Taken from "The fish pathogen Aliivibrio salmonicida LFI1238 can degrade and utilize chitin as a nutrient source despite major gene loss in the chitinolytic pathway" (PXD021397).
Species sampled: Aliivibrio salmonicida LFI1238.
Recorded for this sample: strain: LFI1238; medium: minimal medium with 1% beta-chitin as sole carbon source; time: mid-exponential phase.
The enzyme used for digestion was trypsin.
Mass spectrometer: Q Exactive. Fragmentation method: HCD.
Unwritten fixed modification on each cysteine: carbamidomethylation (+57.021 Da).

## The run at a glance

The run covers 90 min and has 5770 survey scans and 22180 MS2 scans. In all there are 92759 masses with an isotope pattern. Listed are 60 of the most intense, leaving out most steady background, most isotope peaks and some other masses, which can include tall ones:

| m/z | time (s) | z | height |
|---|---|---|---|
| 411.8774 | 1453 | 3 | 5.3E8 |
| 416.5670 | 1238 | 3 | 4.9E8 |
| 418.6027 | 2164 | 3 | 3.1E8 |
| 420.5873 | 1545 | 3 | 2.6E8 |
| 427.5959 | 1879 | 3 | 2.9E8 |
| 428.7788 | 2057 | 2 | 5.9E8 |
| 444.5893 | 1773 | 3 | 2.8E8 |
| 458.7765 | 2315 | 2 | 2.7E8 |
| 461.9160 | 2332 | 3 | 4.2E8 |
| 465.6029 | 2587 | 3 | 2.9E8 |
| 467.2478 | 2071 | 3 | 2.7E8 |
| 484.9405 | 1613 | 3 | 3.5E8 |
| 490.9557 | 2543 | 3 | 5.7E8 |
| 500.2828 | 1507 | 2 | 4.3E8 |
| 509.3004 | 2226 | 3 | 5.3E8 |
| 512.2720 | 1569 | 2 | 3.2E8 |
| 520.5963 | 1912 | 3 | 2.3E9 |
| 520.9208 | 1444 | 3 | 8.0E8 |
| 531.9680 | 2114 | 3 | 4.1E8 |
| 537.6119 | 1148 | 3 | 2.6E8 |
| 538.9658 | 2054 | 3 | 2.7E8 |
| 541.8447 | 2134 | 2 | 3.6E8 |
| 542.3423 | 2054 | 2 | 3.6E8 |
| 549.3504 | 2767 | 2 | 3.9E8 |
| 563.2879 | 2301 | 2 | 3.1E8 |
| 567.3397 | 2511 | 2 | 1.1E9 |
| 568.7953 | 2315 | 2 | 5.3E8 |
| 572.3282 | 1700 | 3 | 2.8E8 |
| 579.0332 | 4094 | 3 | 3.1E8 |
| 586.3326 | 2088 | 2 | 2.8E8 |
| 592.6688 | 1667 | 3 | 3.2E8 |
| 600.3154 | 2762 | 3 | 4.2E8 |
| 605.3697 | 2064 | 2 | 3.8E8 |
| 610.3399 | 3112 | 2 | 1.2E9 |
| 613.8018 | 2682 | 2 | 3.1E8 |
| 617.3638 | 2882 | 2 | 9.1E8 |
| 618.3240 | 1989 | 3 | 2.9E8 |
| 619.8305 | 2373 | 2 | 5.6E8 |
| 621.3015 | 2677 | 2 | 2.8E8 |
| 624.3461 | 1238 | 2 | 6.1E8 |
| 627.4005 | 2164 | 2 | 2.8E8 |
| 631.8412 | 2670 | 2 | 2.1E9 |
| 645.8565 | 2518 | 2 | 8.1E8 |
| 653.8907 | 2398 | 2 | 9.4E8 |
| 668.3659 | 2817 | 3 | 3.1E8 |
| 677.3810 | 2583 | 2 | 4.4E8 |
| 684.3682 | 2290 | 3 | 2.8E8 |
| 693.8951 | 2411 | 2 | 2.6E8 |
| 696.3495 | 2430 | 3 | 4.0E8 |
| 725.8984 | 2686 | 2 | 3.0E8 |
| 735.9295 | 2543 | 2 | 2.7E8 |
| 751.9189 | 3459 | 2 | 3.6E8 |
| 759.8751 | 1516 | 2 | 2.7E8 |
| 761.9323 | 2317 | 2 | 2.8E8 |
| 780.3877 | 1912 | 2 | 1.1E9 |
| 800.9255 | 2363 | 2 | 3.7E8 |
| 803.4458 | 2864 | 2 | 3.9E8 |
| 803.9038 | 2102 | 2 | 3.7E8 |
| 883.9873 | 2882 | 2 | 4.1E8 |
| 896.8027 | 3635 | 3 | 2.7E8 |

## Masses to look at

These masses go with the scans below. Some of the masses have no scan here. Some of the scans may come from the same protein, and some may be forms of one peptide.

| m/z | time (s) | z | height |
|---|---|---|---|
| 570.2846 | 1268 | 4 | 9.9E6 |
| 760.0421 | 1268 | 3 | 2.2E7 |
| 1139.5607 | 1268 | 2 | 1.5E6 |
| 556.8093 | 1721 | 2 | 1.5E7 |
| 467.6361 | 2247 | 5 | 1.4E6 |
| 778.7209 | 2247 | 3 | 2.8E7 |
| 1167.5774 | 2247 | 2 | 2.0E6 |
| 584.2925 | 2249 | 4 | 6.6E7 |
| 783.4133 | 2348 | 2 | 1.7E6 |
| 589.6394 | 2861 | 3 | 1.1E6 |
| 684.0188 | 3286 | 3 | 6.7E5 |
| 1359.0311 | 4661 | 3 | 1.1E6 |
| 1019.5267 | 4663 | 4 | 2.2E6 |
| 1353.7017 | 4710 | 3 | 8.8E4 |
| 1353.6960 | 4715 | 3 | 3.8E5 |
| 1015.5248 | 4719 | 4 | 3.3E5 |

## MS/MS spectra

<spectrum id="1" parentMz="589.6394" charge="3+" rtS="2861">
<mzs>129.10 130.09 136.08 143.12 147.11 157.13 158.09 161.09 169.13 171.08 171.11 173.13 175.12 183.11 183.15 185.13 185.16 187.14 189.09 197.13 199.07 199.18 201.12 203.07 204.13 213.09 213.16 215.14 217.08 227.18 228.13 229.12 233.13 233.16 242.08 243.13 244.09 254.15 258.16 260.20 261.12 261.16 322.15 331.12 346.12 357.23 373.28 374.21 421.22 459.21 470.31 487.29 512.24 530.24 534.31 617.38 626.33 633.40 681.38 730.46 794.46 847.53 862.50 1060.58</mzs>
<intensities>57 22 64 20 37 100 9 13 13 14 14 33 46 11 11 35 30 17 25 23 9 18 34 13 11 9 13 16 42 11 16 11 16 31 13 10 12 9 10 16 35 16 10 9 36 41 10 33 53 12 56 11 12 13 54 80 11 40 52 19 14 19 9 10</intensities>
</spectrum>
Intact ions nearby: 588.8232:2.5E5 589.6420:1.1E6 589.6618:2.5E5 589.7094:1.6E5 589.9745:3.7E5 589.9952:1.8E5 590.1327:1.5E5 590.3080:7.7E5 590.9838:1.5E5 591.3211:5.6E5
Peak assignments: a2 157.13 | y1-NH3 158.09 | y1 175.12 | b2 185.13 | b3-H2O 254.15 | y2-CH4SO 258.16 | y2 322.15 | SDQ internal 331.12 | SEE internal 346.12 | y3-CH4SO 357.23 | y3 421.22 | ISEE internal 459.21 | y4-CH4SO 470.31 | b5-H2O 512.24 | b5 530.24 | y4 534.31 | y5-CH4SO 617.38 | y5 681.38 | y6-CH4SO 730.46 | y6 794.46 | y9-CH4SO 1060.58
ID: AISEELSDQLFIVM(+15.99)R [99%]
Source protein: Phospho-2-dehydro-3-deoxyheptonate aldolase (aroF, B6EGC3)

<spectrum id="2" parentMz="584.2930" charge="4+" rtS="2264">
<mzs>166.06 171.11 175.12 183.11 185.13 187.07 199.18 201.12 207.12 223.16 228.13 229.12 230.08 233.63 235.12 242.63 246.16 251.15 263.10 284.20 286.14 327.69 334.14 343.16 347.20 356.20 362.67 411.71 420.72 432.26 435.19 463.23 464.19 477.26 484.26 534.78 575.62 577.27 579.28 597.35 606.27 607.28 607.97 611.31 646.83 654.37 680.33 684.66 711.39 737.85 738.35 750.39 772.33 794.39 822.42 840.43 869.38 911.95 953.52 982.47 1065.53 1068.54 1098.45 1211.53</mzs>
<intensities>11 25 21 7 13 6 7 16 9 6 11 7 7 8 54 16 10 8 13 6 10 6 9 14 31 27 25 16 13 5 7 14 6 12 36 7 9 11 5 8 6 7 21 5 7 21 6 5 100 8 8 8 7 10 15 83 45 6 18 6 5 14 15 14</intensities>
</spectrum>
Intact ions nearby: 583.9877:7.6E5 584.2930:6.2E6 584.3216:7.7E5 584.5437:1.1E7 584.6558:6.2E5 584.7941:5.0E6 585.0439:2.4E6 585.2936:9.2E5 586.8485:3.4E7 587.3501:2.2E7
Peak assignments: b2 171.11 | y1 175.12 | EG internal 187.07 | LD-CO internal 201.12 | PH-CO internal 207.12 | HL-CO internal 223.16 | IN internal 228.13 | LD internal 229.12 | ND internal 230.08 | y4-H2O²⁺ 233.63 | PH internal 235.12 | y4²⁺ 242.63 | y2 246.16 | HL internal 251.15 | FD internal 263.10 | b3 284.20 | LDG internal 286.14 | y6²⁺ 327.69 | IND internal 343.16 | y3 347.20 | y7²⁺ 356.20 | y8-H2O²⁺ 411.71 | y8²⁺ 420.72 | DPHL internal 463.23 | NDPH internal 464.19 | y9²⁺ 477.26 | y4 484.26 | y10²⁺ 534.78 | y16³⁺ 575.62 | y5 597.35 | PHLDGS internal 607.28 | y17³⁺ 607.97 | y6 654.37 | y13²⁺ 680.33 | y7 711.39 | y14²⁺ 737.85 | y14²⁺ M+1 738.35 | y15²⁺ 794.39 | y8-H2O 822.42 | y8 840.43 | y9 953.52 | y10 1068.54
ID: GLINDPHLDGSFDIEGGLHTAR [99%]
Source protein: Phospho-2-dehydro-3-deoxyheptonate aldolase (aroF, B6EGC3)

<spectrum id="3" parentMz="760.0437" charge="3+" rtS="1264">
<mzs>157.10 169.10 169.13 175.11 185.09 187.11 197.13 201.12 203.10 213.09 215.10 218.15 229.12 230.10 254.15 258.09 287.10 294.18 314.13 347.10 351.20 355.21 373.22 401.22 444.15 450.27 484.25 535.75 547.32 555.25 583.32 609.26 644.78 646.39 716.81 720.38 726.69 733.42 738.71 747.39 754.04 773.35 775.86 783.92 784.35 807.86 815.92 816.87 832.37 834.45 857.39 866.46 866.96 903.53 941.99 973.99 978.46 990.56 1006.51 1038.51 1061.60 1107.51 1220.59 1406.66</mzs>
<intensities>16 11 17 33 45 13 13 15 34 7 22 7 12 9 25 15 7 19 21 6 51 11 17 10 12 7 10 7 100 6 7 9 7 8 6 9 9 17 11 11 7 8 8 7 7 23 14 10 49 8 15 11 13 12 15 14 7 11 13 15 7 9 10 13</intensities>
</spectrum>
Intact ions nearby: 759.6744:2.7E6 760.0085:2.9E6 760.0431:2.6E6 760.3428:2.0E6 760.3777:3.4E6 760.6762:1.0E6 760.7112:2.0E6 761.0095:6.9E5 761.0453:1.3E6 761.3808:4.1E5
Peak assignments: VG internal 157.10 | SV-H2O internal 169.10 | VP-CO internal 169.13 | a2 175.11 | b2-H2O 185.09 | SV internal 187.11 | VP internal 197.13 | LS internal 201.12 | b2 203.10 | PVG internal 254.15 | y2 294.18 | b3-H2O 314.13 | y3 351.20 | PVGF internal 401.22 | y4 450.27 | b9²⁺ 535.75 | y5 547.32 | b10²⁺ 609.26 | b11²⁺ 644.78 | y6 646.39 | b13²⁺ 716.81 | y7 733.42 | prec-CH4SO³⁺ 738.71 | y14²⁺ 747.39 | prec-H2O³⁺ 754.04 | b14²⁺ 773.35 | y15-CH4SO²⁺ 783.92 | b15-H2O²⁺ 807.86 | y15²⁺ 815.92 | b15²⁺ 816.87 | b16-H2O²⁺ 857.39 | y9 903.53 | y18-CH4SO²⁺ 941.99 | y18²⁺ 973.99 | y10 990.56 | y19-CH4SO²⁺ 1006.51 | y19²⁺ 1038.51 | y11 1061.60
ID: TTESQTHREM(+15.99)ASGLSVPVGFK [99%]
Source protein: Phospho-2-dehydro-3-deoxyheptonate aldolase (aroF, B6EGC3)
Probable co-eluting peptide: VDLDGNPCGELEEEHVEHAK [z=3] - b2 215.10 | y2 218.15 | y3 355.21 | y4 484.25 | y5 583.32 | y6 720.38 | y8 978.46 | y9 1107.51 | y10 1220.59 | y12 1406.66

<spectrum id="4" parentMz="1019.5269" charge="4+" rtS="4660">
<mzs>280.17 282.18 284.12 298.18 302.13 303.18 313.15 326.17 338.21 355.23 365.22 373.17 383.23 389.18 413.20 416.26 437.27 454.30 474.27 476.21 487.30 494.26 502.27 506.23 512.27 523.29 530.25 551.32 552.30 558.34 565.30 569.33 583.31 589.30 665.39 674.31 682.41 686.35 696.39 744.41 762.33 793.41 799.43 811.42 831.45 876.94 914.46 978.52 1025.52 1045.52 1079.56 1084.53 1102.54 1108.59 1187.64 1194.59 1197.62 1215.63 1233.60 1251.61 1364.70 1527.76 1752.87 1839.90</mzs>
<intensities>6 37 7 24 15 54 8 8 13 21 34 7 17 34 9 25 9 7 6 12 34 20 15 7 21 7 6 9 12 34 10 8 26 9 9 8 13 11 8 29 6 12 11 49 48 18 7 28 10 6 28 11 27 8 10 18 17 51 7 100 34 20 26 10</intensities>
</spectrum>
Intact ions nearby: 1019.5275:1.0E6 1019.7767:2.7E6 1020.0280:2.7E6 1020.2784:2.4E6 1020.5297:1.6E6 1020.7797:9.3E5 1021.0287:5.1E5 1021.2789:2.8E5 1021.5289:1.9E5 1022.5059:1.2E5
Peak assignments: PIS-H2O internal 280.17 | PLA internal 282.18 | ATE-H2O internal 284.12 | PIS internal 298.18 | ATE internal 302.13 | y3 303.18 | SPQ internal 313.15 | LDP internal 326.17 | b3-NH3 338.21 | b3 355.23 | ATEA internal 373.17 | PLAT internal 383.23 | PQY internal 389.18 | DPIS internal 413.20 | y4 416.26 | b4-NH3 437.27 | b4 454.30 | SPQY internal 476.21 | y5 487.30 | PQYI internal 502.27 | PLATE internal 512.27 | PISPQ internal 523.29 | b5-H2O 551.32 | b5-NH3 552.30 | y6 558.34 | b5 569.33 | PLATEA internal 583.31 | b6-NH3 665.39 | PQYIGD internal 674.31 | b6 682.41 | PISPQY internal 686.35 | y7 744.41 | y8 831.45 | y16²⁺ 876.94 | y9 978.52 | y19²⁺ 1025.52 | b9 1045.52 | y10 1079.56 | b10-H2O 1084.53 | b10 1102.54 | a11 1187.64 | y11 1194.59 | b11-H2O 1197.62 | b11 1215.63 | y12-H2O 1233.60 | y12 1251.61 | y13 1364.70 | y14 1527.76 | y16 1752.87 | y17 1839.90
ID: QLLVDLSEM(+15.99)GIPLATEALDPISPQYIGDTFSWAAIGAR [99%]
Source protein: Phospho-2-dehydro-3-deoxyheptonate aldolase (aroF, B6EGC3)

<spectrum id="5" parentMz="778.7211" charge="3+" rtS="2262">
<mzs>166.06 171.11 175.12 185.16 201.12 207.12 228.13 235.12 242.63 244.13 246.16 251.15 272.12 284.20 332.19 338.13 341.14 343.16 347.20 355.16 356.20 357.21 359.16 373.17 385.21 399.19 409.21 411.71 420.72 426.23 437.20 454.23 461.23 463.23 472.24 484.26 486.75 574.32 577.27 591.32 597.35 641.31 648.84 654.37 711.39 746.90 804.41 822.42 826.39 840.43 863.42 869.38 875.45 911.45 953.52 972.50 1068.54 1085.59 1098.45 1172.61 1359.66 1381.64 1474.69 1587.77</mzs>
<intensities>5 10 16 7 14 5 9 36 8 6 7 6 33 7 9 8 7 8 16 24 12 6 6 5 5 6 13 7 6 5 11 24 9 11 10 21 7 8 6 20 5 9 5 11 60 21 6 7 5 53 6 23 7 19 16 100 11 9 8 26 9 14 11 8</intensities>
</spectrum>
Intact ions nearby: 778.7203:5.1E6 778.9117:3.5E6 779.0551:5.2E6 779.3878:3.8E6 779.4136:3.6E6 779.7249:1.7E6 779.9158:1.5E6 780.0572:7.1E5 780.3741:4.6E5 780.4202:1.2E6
Same neutral mass as scan 2, in a different charge state and at about the same time. Shared peaks include scan 2's y5, y6, y7, y7²⁺, y8, y8²⁺, y9 and y10.
Peak assignments: b2 171.11 | y1 175.12 | GGL internal 228.13 | y4²⁺ 242.63 | y2 246.16 | b3 284.20 | IND internal 343.16 | y3 347.20 | y7²⁺ 356.20 | LDGS internal 373.17 | y8-H2O²⁺ 411.71 | y8²⁺ 420.72 | DPHL internal 463.23 | y4 484.26 | y5 597.35 | y6 654.37 | y7 711.39 | y8-H2O 822.42 | y8 840.43 | y17²⁺ 911.45 | y9 953.52 | y10 1068.54 | y13 1359.66 | b13 1381.64 | y14 1474.69 | y15 1587.77
ID: GLINDPHLDGSFDIEGGLHTAR [99%]
Source protein: Phospho-2-dehydro-3-deoxyheptonate aldolase (aroF, B6EGC3)

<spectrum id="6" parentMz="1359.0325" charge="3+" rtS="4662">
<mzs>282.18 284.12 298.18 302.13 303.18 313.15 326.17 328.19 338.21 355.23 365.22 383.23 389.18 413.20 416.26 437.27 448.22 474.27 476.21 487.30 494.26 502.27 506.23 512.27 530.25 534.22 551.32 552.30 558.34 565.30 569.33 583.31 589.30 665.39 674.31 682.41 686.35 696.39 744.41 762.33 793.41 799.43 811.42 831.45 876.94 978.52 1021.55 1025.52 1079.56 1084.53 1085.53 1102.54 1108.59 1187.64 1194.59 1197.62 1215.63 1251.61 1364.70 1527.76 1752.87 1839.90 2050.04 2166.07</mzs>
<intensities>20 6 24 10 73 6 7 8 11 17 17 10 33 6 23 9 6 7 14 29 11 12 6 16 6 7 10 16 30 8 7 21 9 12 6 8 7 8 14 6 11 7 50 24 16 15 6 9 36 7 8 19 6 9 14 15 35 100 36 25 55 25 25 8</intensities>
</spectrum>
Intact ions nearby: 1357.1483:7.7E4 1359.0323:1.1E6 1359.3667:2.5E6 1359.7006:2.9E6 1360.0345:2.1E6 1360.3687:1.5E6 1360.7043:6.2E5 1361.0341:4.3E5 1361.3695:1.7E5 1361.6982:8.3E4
The same neutral mass as scan 4, at another charge and at about the same time. Shared peaks include scan 4's y11, y12, y13, y14, y16, y16²⁺, y17 and y19²⁺.
Peak assignments: PLA internal 282.18 | ATE-H2O internal 284.12 | PIS internal 298.18 | ATE internal 302.13 | y3 303.18 | SPQ internal 313.15 | LDP internal 326.17 | LVD internal 328.19 | b3-NH3 338.21 | b3 355.23 | PLAT internal 383.23 | PQY internal 389.18 | DPIS internal 413.20 | y4 416.26 | b4-NH3 437.27 | SPQY internal 476.21 | y5 487.30 | PQYI internal 502.27 | PLATE internal 512.27 | b5-H2O 551.32 | b5-NH3 552.30 | y6 558.34 | b5 569.33 | PLATEA internal 583.31 | b6-NH3 665.39 | PQYIGD internal 674.31 | b6 682.41 | PISPQY internal 686.35 | y7 744.41 | y8 831.45 | y16²⁺ 876.94 | y9 978.52 | y19²⁺ 1025.52 | y10 1079.56 | b10-H2O 1084.53 | b10-NH3 1085.53 | b10 1102.54 | a11 1187.64 | y11 1194.59 | b11-H2O 1197.62 | b11 1215.63 | y12 1251.61 | y13 1364.70 | y14 1527.76 | y16 1752.87 | y17 1839.90 | y19 2050.04
ID: QLLVDLSEM(+15.99)GIPLATEALDPISPQYIGDTFSWAAIGAR [99%]
Source protein: Phospho-2-dehydro-3-deoxyheptonate aldolase (aroF, B6EGC3)

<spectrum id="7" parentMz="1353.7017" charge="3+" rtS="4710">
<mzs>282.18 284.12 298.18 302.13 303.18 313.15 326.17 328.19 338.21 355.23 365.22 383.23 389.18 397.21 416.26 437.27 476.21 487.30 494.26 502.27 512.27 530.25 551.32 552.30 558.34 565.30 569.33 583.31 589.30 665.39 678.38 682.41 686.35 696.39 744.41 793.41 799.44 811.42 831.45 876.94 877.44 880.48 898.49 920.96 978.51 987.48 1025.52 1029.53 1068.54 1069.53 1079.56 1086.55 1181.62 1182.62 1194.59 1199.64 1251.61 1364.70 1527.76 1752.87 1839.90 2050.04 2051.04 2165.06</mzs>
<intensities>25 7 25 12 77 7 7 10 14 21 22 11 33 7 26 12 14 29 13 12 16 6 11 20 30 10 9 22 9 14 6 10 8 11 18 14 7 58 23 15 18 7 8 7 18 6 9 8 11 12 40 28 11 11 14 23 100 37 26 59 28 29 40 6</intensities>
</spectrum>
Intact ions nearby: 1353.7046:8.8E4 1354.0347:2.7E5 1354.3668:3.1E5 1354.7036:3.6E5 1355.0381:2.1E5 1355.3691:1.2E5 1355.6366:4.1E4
Against scan 6, this peptide measures about 15.99 Da lighter. Shared peaks include scan 6's y12, y13, y14, y16, y16²⁺, y17, y19 and y19²⁺. Moved by the same mass: scan 6's b10 to 1086.55, b11 to 1199.64.
Peak assignments: PLA internal 282.18 | ATE-H2O internal 284.12 | PIS internal 298.18 | ATE internal 302.13 | y3 303.18 | SPQ internal 313.15 | LDP internal 326.17 | LVD internal 328.19 | b3-NH3 338.21 | b3 355.23 | PLAT internal 383.23 | PQY internal 389.18 | ALDP internal 397.21 | y4 416.26 | b4-NH3 437.27 | SPQY internal 476.21 | y5 487.30 | PQYI internal 502.27 | PLATE internal 512.27 | b5-H2O 551.32 | b5-NH3 552.30 | y6 558.34 | b5 569.33 | PLATEA internal 583.31 | b6-NH3 665.39 | b6 682.41 | PISPQY internal 686.35 | y7 744.41 | y8 831.45 | y16²⁺ 876.94 | y16²⁺ M+1 877.44 | b8-H2O 880.48 | b8 898.49 | y9 978.51 | y19²⁺ 1025.52 | b9 1029.53 | b10-H2O 1068.54 | b10-NH3 1069.53 | y10 1079.56 | b10 1086.55 | b11-H2O 1181.62 | b11-H2O M+1 1182.62 | y11 1194.59 | b11 1199.64 | y12 1251.61 | y13 1364.70 | y14 1527.76 | y16 1752.87 | y17 1839.90 | y19 2050.04 | y19 M+1 2051.04 | y20 2165.06
ID: QLLVDLSEMGIPLATEALDPISPQYIGDTFSWAAIGAR [99%]
Source protein: Phospho-2-dehydro-3-deoxyheptonate aldolase (aroF, B6EGC3)

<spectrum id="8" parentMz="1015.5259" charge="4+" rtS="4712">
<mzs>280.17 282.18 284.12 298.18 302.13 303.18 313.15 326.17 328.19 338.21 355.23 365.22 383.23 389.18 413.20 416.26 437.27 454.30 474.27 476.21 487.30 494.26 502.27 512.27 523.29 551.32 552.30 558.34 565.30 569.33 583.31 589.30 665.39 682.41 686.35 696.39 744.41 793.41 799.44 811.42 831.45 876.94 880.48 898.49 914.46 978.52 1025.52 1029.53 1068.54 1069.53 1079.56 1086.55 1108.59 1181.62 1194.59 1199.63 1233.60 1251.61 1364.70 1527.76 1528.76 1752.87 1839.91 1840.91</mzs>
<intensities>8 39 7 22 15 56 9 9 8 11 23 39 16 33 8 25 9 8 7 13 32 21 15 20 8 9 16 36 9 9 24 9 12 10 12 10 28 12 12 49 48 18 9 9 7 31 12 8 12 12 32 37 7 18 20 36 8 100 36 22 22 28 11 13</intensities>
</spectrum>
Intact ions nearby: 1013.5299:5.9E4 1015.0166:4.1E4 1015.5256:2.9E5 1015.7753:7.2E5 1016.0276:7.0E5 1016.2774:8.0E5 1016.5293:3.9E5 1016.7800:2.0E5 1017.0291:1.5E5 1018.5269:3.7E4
The same neutral mass as scan 7, in a different charge state and at about the same time. Shared peaks include that scan's y11, y12, y13, y14, y16, y16²⁺, y17 and y19²⁺.
Peak assignments: PIS-H2O internal 280.17 | PLA internal 282.18 | ATE-H2O internal 284.12 | PIS internal 298.18 | ATE internal 302.13 | y3 303.18 | SPQ internal 313.15 | LDP internal 326.17 | LVD internal 328.19 | b3-NH3 338.21 | b3 355.23 | PLAT internal 383.23 | PQY internal 389.18 | DPIS internal 413.20 | y4 416.26 | b4-NH3 437.27 | b4 454.30 | SPQY internal 476.21 | y5 487.30 | PQYI internal 502.27 | PLATE internal 512.27 | PISPQ internal 523.29 | b5-H2O 551.32 | b5-NH3 552.30 | y6 558.34 | b5 569.33 | PLATEA internal 583.31 | b6-NH3 665.39 | b6 682.41 | PISPQY internal 686.35 | y7 744.41 | y8 831.45 | y16²⁺ 876.94 | b8-H2O 880.48 | b8 898.49 | y9 978.52 | y19²⁺ 1025.52 | b9 1029.53 | b10-H2O 1068.54 | b10-H2O M+1 1069.53 | y10 1079.56 | b10 1086.55 | b11-H2O 1181.62 | y11 1194.59 | b11 1199.63 | y12-H2O 1233.60 | y12 1251.61 | y13 1364.70 | y14 1527.76 | y14 M+1 1528.76 | y16 1752.87 | y17 1839.91 | y17 M+1 1840.91
ID: QLLVDLSEMGIPLATEALDPISPQYIGDTFSWAAIGAR [99%]
Source protein: Phospho-2-dehydro-3-deoxyheptonate aldolase (aroF, B6EGC3)

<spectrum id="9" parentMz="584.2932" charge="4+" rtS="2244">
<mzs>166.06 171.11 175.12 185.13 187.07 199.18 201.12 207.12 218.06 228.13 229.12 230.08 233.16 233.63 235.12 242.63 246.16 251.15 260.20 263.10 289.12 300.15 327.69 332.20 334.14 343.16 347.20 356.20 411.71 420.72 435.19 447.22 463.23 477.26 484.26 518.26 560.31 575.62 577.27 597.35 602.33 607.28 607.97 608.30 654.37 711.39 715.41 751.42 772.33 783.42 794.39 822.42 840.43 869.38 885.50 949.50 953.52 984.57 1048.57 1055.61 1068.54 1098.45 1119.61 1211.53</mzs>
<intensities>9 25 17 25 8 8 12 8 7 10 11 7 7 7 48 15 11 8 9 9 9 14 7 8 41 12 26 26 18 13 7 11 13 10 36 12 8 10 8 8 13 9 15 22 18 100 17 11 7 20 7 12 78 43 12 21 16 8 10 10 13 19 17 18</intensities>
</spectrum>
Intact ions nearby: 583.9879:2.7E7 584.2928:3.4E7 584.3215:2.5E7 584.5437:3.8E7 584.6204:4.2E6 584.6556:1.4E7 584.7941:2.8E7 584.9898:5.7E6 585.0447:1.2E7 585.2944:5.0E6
Same precursor as scan 2 and at about the same time. The peaks in common include scan 2's y8, y8²⁺, y9, y9²⁺, y10, y15²⁺, y16³⁺ and y17³⁺.
Peak assignments: b2 171.11 | y1 175.12 | EG internal 187.07 | LD-CO internal 201.12 | PH-CO internal 207.12 | IN internal 228.13 | LD internal 229.12 | ND internal 230.08 | y4-H2O²⁺ 233.63 | PH internal 235.12 | y4²⁺ 242.63 | y2 246.16 | HL internal 251.15 | FD internal 263.10 | y6²⁺ 327.69 | IND internal 343.16 | y3 347.20 | y7²⁺ 356.20 | y8-H2O²⁺ 411.71 | y8²⁺ 420.72 | DPHL internal 463.23 | y9²⁺ 477.26 | y4 484.26 | y16³⁺ 575.62 | y5 597.35 | PHLDGS internal 607.28 | y17³⁺ 607.97 | y17³⁺ M+1 608.30 | y6 654.37 | y7 711.39 | y15²⁺ 794.39 | y8-H2O 822.42 | y8 840.43 | y9 953.52 | y10 1068.54
ID: GLINDPHLDGSFDIEGGLHTAR [99%]
Source protein: Phospho-2-dehydro-3-deoxyheptonate aldolase (aroF, B6EGC3)
Probable co-eluting peptide: AIDAFIAVGKDM(+15.99)EIIK [z=3] - b2 185.13 | y2 260.20 | b3 300.15 | b5 518.26 | y8 949.50 | y9 1048.57 | y10 1119.61

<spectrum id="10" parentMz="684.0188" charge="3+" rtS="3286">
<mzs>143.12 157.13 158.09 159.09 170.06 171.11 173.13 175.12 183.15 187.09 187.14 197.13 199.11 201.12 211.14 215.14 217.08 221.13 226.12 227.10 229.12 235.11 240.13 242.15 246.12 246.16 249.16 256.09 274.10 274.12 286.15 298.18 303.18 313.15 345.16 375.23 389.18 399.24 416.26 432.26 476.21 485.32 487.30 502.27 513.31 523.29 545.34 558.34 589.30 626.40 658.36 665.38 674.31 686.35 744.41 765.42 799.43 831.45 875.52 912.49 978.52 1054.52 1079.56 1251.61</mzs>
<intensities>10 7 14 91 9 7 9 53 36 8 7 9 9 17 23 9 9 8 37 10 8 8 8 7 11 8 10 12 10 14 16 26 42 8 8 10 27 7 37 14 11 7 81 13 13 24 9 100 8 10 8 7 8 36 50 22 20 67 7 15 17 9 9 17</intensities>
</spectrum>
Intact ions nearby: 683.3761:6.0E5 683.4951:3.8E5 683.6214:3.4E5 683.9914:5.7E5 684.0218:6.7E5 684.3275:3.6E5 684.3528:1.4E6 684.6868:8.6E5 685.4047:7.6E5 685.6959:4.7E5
Against scan 8, the neutral mass is about 2009.04 Da lighter. Shared peaks include that scan's y4, y5, y6, y7, y8, y9, y10 and y12.
Peak assignments: IG-CO internal 143.12 | y1-NH3 158.09 | immonium W 159.09 | IG internal 171.11 | IS-CO internal 173.13 | y1 175.12 | a2 183.15 | IS internal 201.12 | b2 211.14 | DT internal 217.08 | PQ internal 226.12 | FS internal 235.11 | AIG internal 242.15 | SW-CO internal 246.12 | y2 246.16 | GDT-H2O internal 256.09 | GDT internal 274.10 | SW internal 274.12 | y3-NH3 286.15 | b3 298.18 | y3 303.18 | SPQ internal 313.15 | SWA internal 345.16 | PQY internal 389.18 | y4-NH3 399.24 | y4 416.26 | SPQY internal 476.21 | y5 487.30 | PQYI internal 502.27 | b5 523.29 | y6 558.34 | a6 658.36 | PQYIGD internal 674.31 | b6 686.35 | y7 744.41 | b7 799.43 | y8 831.45 | y9 978.52 | b10-H2O 1054.52 | y10 1079.56 | y12 1251.61
ID: PISPQYIGDTFSWAAIGAR [99%]
Source protein: Phospho-2-dehydro-3-deoxyheptonate aldolase (aroF, B6EGC3)

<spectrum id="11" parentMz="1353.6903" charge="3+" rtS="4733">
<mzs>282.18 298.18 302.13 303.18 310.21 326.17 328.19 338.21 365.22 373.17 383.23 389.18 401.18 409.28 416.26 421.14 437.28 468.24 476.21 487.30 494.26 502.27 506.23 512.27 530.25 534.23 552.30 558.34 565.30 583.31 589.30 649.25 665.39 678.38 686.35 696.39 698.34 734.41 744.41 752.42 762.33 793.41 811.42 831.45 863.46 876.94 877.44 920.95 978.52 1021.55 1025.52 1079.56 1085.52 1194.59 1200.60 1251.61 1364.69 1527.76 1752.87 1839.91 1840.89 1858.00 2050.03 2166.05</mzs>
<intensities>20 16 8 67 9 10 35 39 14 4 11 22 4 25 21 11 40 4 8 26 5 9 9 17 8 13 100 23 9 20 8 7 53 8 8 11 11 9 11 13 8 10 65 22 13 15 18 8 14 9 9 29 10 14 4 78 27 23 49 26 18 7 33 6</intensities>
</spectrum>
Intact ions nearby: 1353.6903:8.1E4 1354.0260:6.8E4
Same neutral mass as scan 8, in a different charge state and at about the same time. Shared peaks include scan 8's y11, y12, y13, y14, y16, y16²⁺, y17 and y19²⁺.
Peak assignments: PLA internal 282.18 | PIS internal 298.18 | ATE internal 302.13 | y3 303.18 | LDP internal 326.17 | LVD internal 328.19 | b3-NH3 338.21 | ATEA internal 373.17 | PLAT internal 383.23 | PQY internal 389.18 | y4 416.26 | b4-NH3 437.28 | SPQY internal 476.21 | y5 487.30 | PQYI internal 502.27 | PLATE internal 512.27 | b5-NH3 552.30 | y6 558.34 | PLATEA internal 583.31 | b6-NH3 665.39 | PISPQY internal 686.35 | y7 744.41 | b7-NH3 752.42 | y8 831.45 | y16²⁺ 876.94 | y16²⁺ M+1 877.44 | y9 978.52 | y19²⁺ 1025.52 | y10 1079.56 | y11 1194.59 | y12 1251.61 | y13 1364.69 | y14 1527.76 | y16 1752.87 | y17 1839.91 | y19 2050.03
ID: QLLVDLSEMGIPLATEALDPISPQYIGDTFSWAAIGAR [90%]
Source protein: Phospho-2-dehydro-3-deoxyheptonate aldolase (aroF, B6EGC3)

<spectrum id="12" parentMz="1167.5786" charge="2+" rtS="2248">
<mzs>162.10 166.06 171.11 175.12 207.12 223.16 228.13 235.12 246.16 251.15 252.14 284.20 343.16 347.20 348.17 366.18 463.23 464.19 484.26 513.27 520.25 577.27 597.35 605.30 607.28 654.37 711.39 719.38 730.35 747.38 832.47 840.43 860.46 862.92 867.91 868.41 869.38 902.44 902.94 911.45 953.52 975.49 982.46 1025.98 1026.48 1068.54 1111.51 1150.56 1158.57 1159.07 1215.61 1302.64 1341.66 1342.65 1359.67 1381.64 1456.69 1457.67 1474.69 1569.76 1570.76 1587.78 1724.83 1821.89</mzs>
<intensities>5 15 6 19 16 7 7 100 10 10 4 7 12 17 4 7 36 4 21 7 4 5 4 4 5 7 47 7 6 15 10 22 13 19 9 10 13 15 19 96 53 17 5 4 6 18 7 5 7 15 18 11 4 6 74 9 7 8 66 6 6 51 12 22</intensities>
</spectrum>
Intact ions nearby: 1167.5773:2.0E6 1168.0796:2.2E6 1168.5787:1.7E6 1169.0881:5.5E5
The same neutral mass as scan 2, at another charge and at about the same time. The peaks in common include scan 2's y3, y4, y5, y6, y7, y8, y9 and y10.
Peak assignments: b2 171.11 | y1 175.12 | PH-CO internal 207.12 | HL-CO internal 223.16 | IN internal 228.13 | PH internal 235.12 | y2 246.16 | HL internal 251.15 | b3 284.20 | IND internal 343.16 | y3 347.20 | HLD internal 366.18 | DPHL internal 463.23 | NDPH internal 464.19 | y4 484.26 | b5 513.27 | PHLDG internal 520.25 | y5 597.35 | PHLDGS internal 607.28 | y6 654.37 | y7 711.39 | a7 719.38 | b7-NH3 730.35 | b7 747.38 | a8 832.47 | y8 840.43 | b8 860.46 | y16²⁺ 862.92 | y17-H2O²⁺ 902.44 | y17-H2O²⁺ M+1 902.94 | y17²⁺ 911.45 | y9 953.52 | b9 975.49 | y19²⁺ 1025.98 | y19²⁺ M+1 1026.48 | y10 1068.54 | prec-H2O²⁺ 1158.57 | prec-NH3²⁺ 1159.07 | y11 1215.61 | y12 1302.64 | y13-H2O 1341.66 | y13-H2O M+1 1342.65 | y13 1359.67 | b13 1381.64 | y14-H2O 1456.69 | y14-NH3 1457.67 | y14 1474.69 | y15-H2O 1569.76 | y15-NH3 1570.76 | y15 1587.78 | y16 1724.83 | y17 1821.89
ID: GLINDPHLDGSFDIEGGLHTAR [99%]
Source protein: Phospho-2-dehydro-3-deoxyheptonate aldolase (aroF, B6EGC3)

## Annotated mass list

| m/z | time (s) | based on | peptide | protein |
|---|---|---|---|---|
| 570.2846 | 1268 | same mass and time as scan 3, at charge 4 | TTESQTHREM(+15.99)ASGLSVPVGFK | aroF |
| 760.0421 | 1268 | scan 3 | TTESQTHREM(+15.99)ASGLSVPVGFK | aroF |
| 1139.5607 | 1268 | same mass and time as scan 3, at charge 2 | TTESQTHREM(+15.99)ASGLSVPVGFK | aroF |
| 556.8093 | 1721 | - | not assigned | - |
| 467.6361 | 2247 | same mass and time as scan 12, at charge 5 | GLINDPHLDGSFDIEGGLHTAR | aroF |
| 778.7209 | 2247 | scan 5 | GLINDPHLDGSFDIEGGLHTAR | aroF |
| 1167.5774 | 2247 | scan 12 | GLINDPHLDGSFDIEGGLHTAR | aroF |
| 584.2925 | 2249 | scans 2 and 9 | GLINDPHLDGSFDIEGGLHTAR | aroF |
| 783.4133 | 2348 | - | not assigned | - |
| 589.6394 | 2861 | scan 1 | AISEELSDQLFIVM(+15.99)R | aroF |
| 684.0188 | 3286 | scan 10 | PISPQYIGDTFSWAAIGAR | aroF |
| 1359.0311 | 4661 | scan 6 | QLLVDLSEM(+15.99)GIPLATEALDPISPQYIGDTFSWAAIGAR | aroF |
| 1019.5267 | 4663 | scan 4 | QLLVDLSEM(+15.99)GIPLATEALDPISPQYIGDTFSWAAIGAR | aroF |
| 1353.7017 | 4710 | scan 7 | QLLVDLSEMGIPLATEALDPISPQYIGDTFSWAAIGAR | aroF |
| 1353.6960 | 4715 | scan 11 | QLLVDLSEMGIPLATEALDPISPQYIGDTFSWAAIGAR | aroF |
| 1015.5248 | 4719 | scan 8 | QLLVDLSEMGIPLATEALDPISPQYIGDTFSWAAIGAR | aroF |

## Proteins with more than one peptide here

- Scans 1, 2, 3, 4, 5, 6, 7, 8, 9, 10, 11 and 12: 5 peptides of Phospho-2-dehydro-3-deoxyheptonate aldolase (aroF, B6EGC3). These scans cover residues 79-93 and 107-187 of its 357 residues.